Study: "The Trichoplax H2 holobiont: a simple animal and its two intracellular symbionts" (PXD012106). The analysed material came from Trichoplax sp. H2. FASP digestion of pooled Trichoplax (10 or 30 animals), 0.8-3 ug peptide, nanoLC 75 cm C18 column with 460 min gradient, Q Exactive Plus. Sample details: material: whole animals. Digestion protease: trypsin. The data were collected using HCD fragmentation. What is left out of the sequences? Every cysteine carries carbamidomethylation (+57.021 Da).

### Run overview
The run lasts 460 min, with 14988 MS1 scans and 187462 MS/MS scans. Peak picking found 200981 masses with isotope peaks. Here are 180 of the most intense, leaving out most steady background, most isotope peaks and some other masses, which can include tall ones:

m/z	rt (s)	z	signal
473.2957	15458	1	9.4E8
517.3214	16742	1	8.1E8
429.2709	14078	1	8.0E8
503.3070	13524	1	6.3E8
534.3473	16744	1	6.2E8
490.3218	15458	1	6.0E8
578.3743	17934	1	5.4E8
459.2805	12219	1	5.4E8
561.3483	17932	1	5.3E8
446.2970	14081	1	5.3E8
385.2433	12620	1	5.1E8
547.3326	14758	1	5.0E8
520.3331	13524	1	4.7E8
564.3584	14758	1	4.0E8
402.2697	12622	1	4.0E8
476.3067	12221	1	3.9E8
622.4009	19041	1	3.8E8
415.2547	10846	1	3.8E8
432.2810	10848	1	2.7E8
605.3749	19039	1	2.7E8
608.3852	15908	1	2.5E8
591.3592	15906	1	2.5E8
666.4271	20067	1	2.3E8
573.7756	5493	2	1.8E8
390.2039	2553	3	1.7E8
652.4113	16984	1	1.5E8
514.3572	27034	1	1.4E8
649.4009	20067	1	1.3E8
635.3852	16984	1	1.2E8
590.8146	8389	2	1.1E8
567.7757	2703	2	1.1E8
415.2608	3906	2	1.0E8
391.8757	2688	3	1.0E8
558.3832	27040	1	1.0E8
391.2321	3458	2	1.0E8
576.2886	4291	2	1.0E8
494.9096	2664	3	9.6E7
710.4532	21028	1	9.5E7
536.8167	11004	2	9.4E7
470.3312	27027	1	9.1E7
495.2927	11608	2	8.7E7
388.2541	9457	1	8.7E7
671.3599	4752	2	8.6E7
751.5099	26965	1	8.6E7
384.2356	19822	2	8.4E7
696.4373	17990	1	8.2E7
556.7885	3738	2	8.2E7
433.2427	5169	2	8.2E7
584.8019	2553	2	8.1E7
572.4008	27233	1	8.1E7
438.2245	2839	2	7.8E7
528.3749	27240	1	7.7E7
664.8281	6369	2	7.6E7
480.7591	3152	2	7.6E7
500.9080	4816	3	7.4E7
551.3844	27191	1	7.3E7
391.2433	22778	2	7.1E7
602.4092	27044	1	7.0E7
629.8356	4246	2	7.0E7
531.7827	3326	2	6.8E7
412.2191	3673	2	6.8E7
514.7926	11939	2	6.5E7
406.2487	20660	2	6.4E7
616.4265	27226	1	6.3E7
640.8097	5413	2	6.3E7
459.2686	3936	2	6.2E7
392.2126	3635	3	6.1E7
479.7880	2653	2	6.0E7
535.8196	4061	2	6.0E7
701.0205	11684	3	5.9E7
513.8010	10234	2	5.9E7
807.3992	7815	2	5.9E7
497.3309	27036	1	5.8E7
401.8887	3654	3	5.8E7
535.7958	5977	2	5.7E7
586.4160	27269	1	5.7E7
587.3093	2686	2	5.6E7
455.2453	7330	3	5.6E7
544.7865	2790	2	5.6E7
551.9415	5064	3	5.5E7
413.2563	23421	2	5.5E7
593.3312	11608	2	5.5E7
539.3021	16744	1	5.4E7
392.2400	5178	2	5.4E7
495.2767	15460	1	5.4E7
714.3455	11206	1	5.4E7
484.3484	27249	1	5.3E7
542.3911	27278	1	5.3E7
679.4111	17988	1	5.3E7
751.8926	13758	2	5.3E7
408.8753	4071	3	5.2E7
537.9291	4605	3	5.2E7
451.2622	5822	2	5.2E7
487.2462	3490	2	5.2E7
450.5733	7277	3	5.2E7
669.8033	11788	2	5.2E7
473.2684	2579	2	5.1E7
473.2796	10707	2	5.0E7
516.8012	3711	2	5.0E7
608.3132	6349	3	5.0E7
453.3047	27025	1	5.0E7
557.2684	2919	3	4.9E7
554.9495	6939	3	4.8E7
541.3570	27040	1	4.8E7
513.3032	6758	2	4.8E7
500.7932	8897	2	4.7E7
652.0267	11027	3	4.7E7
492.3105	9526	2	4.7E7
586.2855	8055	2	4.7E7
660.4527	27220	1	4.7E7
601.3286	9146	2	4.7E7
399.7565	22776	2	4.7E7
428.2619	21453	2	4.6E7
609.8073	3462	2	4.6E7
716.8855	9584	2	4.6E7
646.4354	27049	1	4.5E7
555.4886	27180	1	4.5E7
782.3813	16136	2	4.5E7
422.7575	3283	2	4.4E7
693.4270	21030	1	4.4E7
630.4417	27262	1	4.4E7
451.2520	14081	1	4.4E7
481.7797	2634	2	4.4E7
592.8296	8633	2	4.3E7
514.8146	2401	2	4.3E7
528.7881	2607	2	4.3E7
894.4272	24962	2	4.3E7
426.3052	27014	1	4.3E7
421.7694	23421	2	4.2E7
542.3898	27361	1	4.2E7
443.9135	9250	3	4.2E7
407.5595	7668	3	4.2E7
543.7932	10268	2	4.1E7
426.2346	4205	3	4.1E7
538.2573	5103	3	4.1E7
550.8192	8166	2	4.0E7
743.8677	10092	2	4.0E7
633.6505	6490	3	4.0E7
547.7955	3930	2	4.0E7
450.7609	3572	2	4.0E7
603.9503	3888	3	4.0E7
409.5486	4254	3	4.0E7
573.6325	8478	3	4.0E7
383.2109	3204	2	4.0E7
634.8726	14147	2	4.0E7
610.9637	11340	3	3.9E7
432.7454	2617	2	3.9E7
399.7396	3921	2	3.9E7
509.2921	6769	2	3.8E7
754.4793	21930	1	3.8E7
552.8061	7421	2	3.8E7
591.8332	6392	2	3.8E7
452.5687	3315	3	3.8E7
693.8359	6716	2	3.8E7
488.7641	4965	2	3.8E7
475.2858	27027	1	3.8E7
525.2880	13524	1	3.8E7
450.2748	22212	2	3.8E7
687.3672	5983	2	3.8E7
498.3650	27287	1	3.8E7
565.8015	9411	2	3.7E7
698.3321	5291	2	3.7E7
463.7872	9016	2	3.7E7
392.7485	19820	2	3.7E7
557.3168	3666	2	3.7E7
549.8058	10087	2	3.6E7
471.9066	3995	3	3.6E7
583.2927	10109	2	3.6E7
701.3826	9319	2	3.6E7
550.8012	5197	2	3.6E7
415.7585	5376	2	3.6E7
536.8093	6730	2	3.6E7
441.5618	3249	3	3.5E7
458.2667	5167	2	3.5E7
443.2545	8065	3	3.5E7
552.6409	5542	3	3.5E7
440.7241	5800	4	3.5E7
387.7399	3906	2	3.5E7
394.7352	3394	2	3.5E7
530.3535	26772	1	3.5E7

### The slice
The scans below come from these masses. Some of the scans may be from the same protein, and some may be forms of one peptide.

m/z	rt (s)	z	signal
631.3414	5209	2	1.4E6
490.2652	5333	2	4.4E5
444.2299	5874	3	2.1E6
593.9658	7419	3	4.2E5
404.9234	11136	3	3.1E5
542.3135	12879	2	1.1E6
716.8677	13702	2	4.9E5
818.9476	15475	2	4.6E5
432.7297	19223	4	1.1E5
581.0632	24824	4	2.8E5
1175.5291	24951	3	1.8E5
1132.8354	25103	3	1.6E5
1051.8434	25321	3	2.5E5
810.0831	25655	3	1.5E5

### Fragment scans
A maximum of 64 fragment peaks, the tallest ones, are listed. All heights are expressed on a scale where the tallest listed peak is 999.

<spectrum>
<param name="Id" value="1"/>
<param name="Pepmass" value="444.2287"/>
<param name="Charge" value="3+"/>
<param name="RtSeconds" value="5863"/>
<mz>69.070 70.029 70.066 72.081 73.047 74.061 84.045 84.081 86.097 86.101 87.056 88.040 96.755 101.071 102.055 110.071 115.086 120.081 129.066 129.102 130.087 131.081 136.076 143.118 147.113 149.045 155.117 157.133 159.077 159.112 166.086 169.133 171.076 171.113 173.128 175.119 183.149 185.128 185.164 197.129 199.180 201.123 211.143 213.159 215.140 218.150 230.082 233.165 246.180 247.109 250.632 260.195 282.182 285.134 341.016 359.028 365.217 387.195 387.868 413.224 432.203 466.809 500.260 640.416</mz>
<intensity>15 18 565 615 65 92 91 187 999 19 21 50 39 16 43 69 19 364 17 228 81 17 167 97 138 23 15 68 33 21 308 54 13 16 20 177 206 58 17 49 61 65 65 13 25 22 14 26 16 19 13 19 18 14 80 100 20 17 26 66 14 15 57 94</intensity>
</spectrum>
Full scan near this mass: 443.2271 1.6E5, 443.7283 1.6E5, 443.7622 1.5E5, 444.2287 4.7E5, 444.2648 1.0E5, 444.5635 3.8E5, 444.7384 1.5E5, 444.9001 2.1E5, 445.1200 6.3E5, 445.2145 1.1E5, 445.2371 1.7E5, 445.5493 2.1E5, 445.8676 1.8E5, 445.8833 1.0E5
What it could be:
1) VPIASTDFSTHR: moderate
Ion assignments:
mz,ion
70.066,immonium P
72.081,immonium V
74.061,immonium T
86.097,immonium L/I
88.040,immonium D
110.071,immonium H
120.081,immonium F
131.081,int AS-CO
157.133,int IA-CO
159.077,int AS
169.133,a(2)
175.119,y(1)
183.149,int PI-CO
185.128,int IA
197.129,b(2)
211.143,int PI
250.632,y(4) 2+
282.182,int PIA
413.224,y(3)
432.203,y(7) 2+
500.260,y(4)

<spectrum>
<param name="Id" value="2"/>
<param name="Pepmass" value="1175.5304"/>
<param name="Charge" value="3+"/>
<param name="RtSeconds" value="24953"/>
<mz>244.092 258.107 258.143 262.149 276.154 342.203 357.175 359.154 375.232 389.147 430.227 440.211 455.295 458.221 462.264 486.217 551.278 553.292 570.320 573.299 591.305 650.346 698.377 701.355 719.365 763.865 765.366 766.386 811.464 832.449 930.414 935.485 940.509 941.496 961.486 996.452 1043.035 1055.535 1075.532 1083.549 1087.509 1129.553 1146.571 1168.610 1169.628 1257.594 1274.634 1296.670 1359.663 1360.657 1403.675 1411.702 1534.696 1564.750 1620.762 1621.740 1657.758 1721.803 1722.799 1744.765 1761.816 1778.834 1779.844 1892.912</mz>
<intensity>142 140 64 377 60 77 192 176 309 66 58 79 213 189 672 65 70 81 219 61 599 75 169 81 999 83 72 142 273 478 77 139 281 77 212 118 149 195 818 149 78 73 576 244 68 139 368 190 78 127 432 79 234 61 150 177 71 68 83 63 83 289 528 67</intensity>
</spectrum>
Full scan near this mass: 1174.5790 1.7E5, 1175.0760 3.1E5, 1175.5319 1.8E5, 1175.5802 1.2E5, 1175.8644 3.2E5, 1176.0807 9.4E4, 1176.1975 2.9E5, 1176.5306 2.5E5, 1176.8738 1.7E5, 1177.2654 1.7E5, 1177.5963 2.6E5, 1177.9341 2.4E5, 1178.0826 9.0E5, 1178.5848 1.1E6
What it could be:
1) KVNIDQIEDLQDDMSDMMEQANEIQESLSR: very high
Ion assignments:
mz,ion
244.092,int DQ
258.107,int EQ
262.149,y(2)
357.175,int IDQ
375.232,y(3)
389.147,int MEQ
455.295,b(4)
458.221,int IQES
462.264,y(4)
486.217,int DQIE
553.292,b(5)-NH3
570.320,b(5)
573.299,y(5)-H2O
591.305,y(5)
698.377,b(6)
701.355,y(6)-H2O
719.365,y(6)
763.865,b(13) 2+
811.464,b(7)
832.449,y(7)
930.414,b(16) 2+
940.509,b(8)
961.486,y(8)
1055.535,b(9)
1075.532,y(9)
1129.553,y(10)-NH3
1146.571,y(10)
1168.610,b(10)
1257.594,y(11)-NH3
1274.634,y(11)
1296.670,b(11)
1403.675,y(12)
1411.702,b(12)
1534.696,y(13)
1657.758,b(14)

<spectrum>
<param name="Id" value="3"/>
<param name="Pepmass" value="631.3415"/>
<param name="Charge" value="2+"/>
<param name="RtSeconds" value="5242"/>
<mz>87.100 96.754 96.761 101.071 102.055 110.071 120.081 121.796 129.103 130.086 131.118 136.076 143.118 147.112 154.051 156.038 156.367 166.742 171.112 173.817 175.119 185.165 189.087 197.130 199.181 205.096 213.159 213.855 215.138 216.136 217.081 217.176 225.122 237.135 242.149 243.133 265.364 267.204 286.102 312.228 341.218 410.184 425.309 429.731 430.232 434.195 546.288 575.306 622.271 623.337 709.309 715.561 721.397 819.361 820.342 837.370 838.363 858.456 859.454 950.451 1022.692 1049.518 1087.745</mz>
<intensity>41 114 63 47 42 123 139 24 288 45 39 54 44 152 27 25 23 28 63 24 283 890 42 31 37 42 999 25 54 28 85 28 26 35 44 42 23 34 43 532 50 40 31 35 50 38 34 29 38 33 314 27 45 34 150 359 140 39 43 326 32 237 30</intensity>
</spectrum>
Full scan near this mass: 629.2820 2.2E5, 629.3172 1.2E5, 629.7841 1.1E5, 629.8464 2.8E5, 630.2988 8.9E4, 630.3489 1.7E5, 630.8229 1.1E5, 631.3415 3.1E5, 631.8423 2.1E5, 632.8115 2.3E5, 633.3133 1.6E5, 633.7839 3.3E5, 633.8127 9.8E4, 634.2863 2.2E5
What it could be:
1) VIVIQSTSSGDR: very high
Ion assignments:
mz,ion
101.071,immonium Q
175.119,y(1)
185.165,a(2)
189.087,int ST
213.159,b(2)
242.149,int IQ
312.228,b(3)
341.218,int VIQ
410.184,y(8)-H2O 2+
425.309,b(4)
430.232,int IQST
434.195,y(4)
622.271,y(6)
709.309,y(7)
819.361,y(8)-H2O
820.342,y(8)-NH3
837.370,y(8)
950.451,y(9)
1049.518,y(10)

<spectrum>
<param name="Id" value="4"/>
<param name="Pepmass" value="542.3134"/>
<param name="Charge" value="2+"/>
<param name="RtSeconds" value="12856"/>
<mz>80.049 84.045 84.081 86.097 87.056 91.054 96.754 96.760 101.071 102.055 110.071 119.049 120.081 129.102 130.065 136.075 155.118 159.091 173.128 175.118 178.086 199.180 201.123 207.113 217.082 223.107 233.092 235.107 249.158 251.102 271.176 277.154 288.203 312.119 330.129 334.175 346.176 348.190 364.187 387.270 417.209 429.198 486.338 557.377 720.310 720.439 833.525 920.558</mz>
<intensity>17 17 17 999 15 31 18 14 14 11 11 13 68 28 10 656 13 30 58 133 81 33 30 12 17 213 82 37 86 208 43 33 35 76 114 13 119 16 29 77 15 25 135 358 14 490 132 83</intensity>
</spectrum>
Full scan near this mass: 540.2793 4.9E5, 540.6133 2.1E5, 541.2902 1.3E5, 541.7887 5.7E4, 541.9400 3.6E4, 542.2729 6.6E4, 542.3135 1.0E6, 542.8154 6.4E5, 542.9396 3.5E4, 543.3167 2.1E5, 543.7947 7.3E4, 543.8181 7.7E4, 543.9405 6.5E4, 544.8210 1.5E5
What it could be: none found

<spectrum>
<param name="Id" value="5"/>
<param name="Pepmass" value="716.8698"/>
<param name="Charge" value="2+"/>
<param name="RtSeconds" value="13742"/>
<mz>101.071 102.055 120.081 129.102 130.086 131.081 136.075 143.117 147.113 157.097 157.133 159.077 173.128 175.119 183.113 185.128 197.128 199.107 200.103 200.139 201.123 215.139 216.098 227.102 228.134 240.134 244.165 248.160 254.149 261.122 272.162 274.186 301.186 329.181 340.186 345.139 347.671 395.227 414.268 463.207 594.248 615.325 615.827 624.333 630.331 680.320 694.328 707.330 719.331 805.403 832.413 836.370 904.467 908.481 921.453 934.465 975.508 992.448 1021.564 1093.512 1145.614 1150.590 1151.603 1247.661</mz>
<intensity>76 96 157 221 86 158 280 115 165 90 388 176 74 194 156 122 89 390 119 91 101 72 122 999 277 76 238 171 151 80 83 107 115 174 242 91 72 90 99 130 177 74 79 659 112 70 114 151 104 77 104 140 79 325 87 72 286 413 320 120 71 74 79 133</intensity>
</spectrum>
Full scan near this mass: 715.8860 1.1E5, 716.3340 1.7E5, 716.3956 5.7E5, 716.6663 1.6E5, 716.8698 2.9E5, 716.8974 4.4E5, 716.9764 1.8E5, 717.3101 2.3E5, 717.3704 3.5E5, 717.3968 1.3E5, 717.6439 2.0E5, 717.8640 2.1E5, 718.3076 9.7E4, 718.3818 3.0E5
What it could be:
1) SAEGIAVDEFGLPK: very high
Ion assignments:
mz,ion
102.055,immonium E
120.081,immonium F
129.102,y(1)-H2O
130.086,y(1)-NH3
131.081,a(2)
147.113,y(1)
159.077,b(2)
244.165,y(2)
345.139,b(4)
414.268,y(4)
805.403,y(7)
904.467,y(8)
975.508,y(9)
1145.614,y(11)
Likely co-fragmented peptide: ALPEIGQTNLFTK (2+, m/z 716.40): b(2) 185.128, y(2) 248.160, y(3) 395.227, y(8) 908.481, y(9) 1021.564, y(11) 1247.661

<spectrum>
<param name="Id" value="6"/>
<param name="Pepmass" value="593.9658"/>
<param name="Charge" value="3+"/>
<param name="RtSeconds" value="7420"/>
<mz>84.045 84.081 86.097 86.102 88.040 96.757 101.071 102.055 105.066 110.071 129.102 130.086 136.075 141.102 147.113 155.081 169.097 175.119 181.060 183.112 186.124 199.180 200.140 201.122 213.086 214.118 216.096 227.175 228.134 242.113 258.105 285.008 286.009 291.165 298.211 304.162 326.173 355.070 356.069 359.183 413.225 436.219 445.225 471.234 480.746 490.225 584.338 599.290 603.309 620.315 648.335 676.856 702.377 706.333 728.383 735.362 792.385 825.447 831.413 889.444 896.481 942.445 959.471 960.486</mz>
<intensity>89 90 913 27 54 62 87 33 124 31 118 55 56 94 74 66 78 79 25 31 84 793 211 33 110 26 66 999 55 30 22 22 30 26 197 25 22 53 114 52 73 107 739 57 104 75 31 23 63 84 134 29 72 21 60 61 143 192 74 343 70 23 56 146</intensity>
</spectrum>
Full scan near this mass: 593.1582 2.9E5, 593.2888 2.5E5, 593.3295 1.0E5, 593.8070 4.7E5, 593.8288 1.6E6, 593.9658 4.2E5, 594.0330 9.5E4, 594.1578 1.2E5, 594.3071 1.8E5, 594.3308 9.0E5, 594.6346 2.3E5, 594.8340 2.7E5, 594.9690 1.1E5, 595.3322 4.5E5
What it could be:
1) SQPDIPVTVHCSAGVGR: high
Ion assignments:
mz,ion
84.045,immonium Q-NH3
86.097,immonium L/I
88.040,immonium D
101.071,immonium Q
110.071,immonium H
175.119,y(1)
216.096,b(2)
620.315,y(12) 2+
676.856,y(13) 2+
706.333,y(7)
942.445,y(9)
Likely co-fragmented peptide: NLQEVIGEER (2+, m/z 593.81): b(2) 228.134, y(2) 304.162, y(4) 490.225, y(5) 603.309, y(6) 702.377, y(7) 831.413, y(8) 959.471

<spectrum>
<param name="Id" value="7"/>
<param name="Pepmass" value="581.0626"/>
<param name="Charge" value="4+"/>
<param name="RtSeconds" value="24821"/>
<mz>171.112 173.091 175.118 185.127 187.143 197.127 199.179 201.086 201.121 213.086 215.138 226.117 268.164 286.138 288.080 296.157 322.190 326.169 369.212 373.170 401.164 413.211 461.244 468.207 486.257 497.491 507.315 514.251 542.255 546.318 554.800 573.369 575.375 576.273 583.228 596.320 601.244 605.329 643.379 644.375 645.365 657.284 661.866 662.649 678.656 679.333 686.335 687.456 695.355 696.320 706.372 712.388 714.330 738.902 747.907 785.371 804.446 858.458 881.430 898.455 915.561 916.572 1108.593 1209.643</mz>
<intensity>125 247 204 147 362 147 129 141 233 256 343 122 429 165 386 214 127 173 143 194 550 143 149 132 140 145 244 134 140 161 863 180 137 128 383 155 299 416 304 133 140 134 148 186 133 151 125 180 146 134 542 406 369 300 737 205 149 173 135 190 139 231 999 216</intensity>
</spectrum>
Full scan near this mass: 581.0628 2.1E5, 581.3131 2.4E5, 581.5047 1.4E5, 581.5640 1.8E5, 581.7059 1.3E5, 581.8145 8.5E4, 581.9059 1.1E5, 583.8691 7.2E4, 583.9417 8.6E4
What it could be:
1) EALGDDIIATLTPLLKDEHEK: very high
Ion assignments:
mz,ion
171.112,int LG
173.091,a(2)
185.127,int AL
187.143,int TL-CO
197.127,int TL-H2O
201.086,b(2)
215.138,int TL
286.138,int LGD
288.080,int GDD
296.157,b(3)-H2O
373.170,int KDE
401.164,int LGDD
413.211,y(3)
468.207,b(5)-H2O
486.257,int LKDE
542.255,y(4)
554.800,y(9) 2+
583.228,b(6)-H2O
596.320,y(10)-H2O 2+
601.244,b(6)
605.329,y(10) 2+
657.284,y(5)
661.866,y(11) 2+
686.335,a(7)
696.320,b(7)-H2O
712.388,y(12) 2+
714.330,b(7)
738.902,y(13)-H2O 2+
747.907,y(13) 2+
785.371,y(6)
804.446,y(14) 2+
881.430,y(7)-NH3
898.455,b(9)
1108.593,y(9)
1209.643,y(10)

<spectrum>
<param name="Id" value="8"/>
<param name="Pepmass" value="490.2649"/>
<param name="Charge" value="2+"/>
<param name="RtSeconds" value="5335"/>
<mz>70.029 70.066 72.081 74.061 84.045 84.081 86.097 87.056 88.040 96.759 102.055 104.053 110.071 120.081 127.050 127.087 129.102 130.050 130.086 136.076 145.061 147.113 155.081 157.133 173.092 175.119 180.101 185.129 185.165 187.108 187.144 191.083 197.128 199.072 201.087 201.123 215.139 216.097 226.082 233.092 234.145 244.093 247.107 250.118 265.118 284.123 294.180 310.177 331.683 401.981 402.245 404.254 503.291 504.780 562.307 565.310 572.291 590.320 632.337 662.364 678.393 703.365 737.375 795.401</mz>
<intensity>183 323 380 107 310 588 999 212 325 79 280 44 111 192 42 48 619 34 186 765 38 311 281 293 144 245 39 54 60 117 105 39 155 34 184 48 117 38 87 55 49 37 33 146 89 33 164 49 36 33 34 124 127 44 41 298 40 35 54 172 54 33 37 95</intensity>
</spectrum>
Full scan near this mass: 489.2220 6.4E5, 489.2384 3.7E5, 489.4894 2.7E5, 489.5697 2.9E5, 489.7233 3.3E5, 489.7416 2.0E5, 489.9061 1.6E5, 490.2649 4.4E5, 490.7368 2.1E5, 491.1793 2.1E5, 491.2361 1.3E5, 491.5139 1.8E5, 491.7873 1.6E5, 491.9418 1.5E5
What it could be:
1) AETIYLNR: high
Ion assignments:
mz,ion
74.061,immonium T
84.045,immonium E-H2O
86.097,immonium L/I
87.056,immonium N
102.055,immonium E
136.076,immonium Y
173.092,a(2)
175.119,y(1)
201.087,b(2)
284.123,b(3)-H2O
402.245,y(3)
565.310,y(4)
678.393,y(5)

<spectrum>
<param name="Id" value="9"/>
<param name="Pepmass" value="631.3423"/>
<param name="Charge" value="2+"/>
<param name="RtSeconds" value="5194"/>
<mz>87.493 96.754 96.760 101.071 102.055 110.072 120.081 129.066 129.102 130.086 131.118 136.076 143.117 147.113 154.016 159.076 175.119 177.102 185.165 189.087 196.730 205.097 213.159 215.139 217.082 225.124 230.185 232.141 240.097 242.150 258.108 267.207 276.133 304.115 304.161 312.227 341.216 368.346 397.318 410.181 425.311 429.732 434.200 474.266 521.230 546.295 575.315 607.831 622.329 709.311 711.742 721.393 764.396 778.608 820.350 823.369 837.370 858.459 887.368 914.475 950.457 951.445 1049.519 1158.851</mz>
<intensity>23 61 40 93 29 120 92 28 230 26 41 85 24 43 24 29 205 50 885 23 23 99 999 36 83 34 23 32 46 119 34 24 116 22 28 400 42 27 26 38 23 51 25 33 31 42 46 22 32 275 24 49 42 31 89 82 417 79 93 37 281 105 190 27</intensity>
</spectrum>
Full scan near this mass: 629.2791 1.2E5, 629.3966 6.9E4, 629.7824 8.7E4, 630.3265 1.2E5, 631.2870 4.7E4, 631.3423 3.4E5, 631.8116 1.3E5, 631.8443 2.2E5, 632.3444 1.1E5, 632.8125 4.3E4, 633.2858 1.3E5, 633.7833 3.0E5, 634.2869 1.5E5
Same precursor as scan 3. Shared peaks include that scan's b(3), b(4), y(1), y(4), y(7), y(8), y(9) and y(10).
What it could be:
1) VIVIQSTSSGDR: very high
Ion assignments:
mz,ion
101.071,immonium Q
175.119,y(1)
185.165,a(2)
189.087,int ST
213.159,b(2)
242.150,int IQ
312.227,b(3)
341.216,int VIQ
397.318,a(4)
410.181,y(8)-H2O 2+
425.311,b(4)
434.200,y(4)
521.230,y(5)
622.329,precursor-H2O 2+
709.311,y(7)
820.350,y(8)-NH3
837.370,y(8)
950.457,y(9)
1049.519,y(10)

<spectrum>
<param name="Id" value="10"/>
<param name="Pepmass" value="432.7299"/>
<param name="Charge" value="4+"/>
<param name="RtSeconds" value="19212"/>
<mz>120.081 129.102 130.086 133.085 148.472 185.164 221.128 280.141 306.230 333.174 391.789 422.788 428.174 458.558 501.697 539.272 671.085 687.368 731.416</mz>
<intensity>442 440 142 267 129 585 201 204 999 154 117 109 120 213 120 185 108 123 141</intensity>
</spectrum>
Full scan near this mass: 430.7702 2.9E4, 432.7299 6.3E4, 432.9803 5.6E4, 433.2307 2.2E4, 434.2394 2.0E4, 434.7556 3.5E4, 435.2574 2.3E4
What it could be: not identified

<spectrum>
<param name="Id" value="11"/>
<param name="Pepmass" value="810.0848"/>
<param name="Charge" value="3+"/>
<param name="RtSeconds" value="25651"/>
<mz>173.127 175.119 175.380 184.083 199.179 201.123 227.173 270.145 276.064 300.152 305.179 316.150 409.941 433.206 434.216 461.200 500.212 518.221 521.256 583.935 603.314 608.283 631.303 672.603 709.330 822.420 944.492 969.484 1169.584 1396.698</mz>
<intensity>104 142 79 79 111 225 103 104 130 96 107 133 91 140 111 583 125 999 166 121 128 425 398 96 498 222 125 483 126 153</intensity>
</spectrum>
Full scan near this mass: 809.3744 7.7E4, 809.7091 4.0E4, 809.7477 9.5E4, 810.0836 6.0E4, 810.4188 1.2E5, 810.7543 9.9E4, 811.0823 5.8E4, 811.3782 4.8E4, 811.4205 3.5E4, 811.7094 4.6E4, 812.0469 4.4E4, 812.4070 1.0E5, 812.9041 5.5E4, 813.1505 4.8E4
What it could be: unassigned

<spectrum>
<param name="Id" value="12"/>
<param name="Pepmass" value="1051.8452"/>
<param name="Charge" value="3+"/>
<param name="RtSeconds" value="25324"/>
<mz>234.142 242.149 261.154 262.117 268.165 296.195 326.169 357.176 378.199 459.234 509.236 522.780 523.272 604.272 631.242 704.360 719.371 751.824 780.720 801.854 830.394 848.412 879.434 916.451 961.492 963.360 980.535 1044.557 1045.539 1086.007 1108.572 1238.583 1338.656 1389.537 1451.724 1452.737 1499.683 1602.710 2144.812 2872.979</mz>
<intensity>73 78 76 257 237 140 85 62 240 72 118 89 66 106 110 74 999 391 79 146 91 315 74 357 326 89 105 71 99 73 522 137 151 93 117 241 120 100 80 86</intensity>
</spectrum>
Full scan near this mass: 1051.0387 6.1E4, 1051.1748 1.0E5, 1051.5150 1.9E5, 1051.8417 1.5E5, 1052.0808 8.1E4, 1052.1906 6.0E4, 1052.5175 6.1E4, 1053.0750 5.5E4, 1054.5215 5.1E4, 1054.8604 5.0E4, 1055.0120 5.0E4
What it could be: none found

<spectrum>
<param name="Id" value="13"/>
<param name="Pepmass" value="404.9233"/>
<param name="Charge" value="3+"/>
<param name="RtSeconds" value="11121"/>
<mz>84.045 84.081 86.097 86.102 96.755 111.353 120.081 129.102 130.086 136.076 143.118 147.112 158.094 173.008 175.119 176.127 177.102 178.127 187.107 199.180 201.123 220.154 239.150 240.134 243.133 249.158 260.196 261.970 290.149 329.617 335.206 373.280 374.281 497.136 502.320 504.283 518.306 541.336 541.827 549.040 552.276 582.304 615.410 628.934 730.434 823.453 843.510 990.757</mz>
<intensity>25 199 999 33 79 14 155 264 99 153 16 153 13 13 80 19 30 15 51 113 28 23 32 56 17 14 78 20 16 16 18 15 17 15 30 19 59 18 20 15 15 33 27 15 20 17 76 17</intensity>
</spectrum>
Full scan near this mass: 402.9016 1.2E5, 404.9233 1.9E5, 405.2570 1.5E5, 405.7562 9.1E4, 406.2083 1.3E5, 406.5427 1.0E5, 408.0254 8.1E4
What it could be:
1) IQKLDLELLK: very high
Ion assignments:
mz,ion
84.045,immonium E-H2O
84.081,immonium K-NH3
86.097,immonium L/I
129.102,y(1)-H2O
130.086,y(1)-NH3
147.112,y(1)
243.133,int LE
260.196,y(2)
373.280,y(3)
502.320,y(4)
541.336,y(9)-H2O 2+
541.827,y(9)-NH3 2+
615.410,y(5)
730.434,y(6)
823.453,b(7)-NH3
843.510,y(7)

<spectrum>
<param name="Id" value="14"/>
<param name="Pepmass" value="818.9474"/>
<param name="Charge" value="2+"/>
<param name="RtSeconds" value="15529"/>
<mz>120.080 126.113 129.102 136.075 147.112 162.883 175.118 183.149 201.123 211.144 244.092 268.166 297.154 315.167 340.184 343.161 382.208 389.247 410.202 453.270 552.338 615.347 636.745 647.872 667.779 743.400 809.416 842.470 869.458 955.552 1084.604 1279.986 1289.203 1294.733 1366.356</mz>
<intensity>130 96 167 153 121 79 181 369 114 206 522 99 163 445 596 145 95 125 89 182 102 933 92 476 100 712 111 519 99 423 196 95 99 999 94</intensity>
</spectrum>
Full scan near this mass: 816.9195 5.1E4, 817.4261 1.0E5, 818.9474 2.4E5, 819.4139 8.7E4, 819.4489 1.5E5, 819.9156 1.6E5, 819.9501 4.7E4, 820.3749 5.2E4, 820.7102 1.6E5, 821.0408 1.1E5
What it could be: no peptide assigned

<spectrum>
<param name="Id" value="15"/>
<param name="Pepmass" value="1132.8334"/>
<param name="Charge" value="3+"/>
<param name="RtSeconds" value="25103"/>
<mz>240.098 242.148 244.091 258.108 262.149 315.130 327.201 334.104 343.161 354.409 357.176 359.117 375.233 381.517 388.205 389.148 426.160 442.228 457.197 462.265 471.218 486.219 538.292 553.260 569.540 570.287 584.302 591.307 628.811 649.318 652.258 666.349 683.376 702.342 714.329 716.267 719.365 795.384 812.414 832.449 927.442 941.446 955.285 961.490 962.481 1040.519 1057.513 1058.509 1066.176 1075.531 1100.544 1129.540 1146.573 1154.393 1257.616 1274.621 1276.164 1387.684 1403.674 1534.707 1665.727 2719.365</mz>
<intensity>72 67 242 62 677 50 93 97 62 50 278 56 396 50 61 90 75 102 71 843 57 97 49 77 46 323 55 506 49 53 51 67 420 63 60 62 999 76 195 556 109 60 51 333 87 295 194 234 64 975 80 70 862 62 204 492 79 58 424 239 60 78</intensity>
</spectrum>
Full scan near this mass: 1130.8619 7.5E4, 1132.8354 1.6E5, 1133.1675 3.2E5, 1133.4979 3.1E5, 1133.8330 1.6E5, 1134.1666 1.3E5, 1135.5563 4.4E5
Compared with scan 2, the neutral mass is about 128.09 Da lighter. Recurring here: scan 2's y(6), y(7), y(8), y(9), y(10), y(11), y(12) and y(13). Moved by the same mass: that scan's b(4) to 327.201 (b(3) here), b(5) to 442.228 (b(4) here), b(6) to 570.287 (b(5) here), b(7) to 683.376 (b(6) here), b(8) to 812.414 (b(7) here).
What it could be:
1) VNIDQIEDLQDDMSDMMEQANEIQESLSR: very high
Ion assignments:
mz,ion
240.098,int EQ-H2O
242.148,int QI
244.091,int DQ
258.108,int EQ
262.149,y(2)
315.130,int ANE
327.201,b(3)
334.104,int DMS
343.161,int NID
357.176,int IDQ
359.117,int QDD
375.233,y(3)
389.148,int MEQ
442.228,b(4)
462.265,y(4)
471.218,int NIDQ
486.219,int DQIE
553.260,b(5)-NH3
570.287,b(5)
591.307,y(5)
628.811,y(11)-H2O 2+
666.349,b(6)-NH3
683.376,b(6)
702.342,y(12) 2+
719.365,y(6)
795.384,b(7)-NH3
812.414,b(7)
832.449,y(7)
927.442,b(8)
961.490,y(8)
1040.519,b(9)
1057.513,y(9)-H2O
1058.509,y(9)-NH3
1075.531,y(9)
1129.540,y(10)-NH3
1146.573,y(10)
1257.616,y(11)-NH3
1274.621,y(11)
1403.674,y(12)
1534.707,y(13)
1665.727,y(14)

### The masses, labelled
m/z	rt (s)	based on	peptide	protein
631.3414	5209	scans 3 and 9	VIVIQSTSSGDR	Glucosylceramidase (B3RRR4)
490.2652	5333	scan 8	AETIYLNR	Carboxypeptidase (B3SB99)
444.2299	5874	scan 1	VPIASTDFSTHR (uncertain)	Glucosylceramidase (B3RRR4), if the peptide is right
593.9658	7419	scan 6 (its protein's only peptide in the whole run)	SQPDIPVTVHCSAGVGR	protein-tyrosine-phosphatase (B3RQJ8) (rests on one peptide)
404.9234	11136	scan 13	IQKLDLELLK	Charged multivesicular body protein 5 (B3S8N7)
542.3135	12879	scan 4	unknown	-
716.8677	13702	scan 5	SAEGIAVDEFGLPK	Charged multivesicular body protein 5 (B3S8N7)
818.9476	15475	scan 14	unknown	-
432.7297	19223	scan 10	unknown	-
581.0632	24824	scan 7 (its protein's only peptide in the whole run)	EALGDDIIATLTPLLKDEHEK	Tetratricopeptide repeat protein 29 (B3RXT2) (rests on one peptide)
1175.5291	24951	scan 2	KVNIDQIEDLQDDMSDMMEQANEIQESLSR	Charged multivesicular body protein 5 (B3S8N7)
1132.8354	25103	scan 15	VNIDQIEDLQDDMSDMMEQANEIQESLSR	Charged multivesicular body protein 5 (B3S8N7)
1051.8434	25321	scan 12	unknown	-
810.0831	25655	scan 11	unknown	-

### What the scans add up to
- Scans 2, 5, 13 and 15: 4 peptides of Charged multivesicular body protein 5 (TRIADDRAFT_64290, B3S8N7, Trichoplax adhaerens). These scans cover residues 35-44, 122-151 and 206-219 of its 223 residues.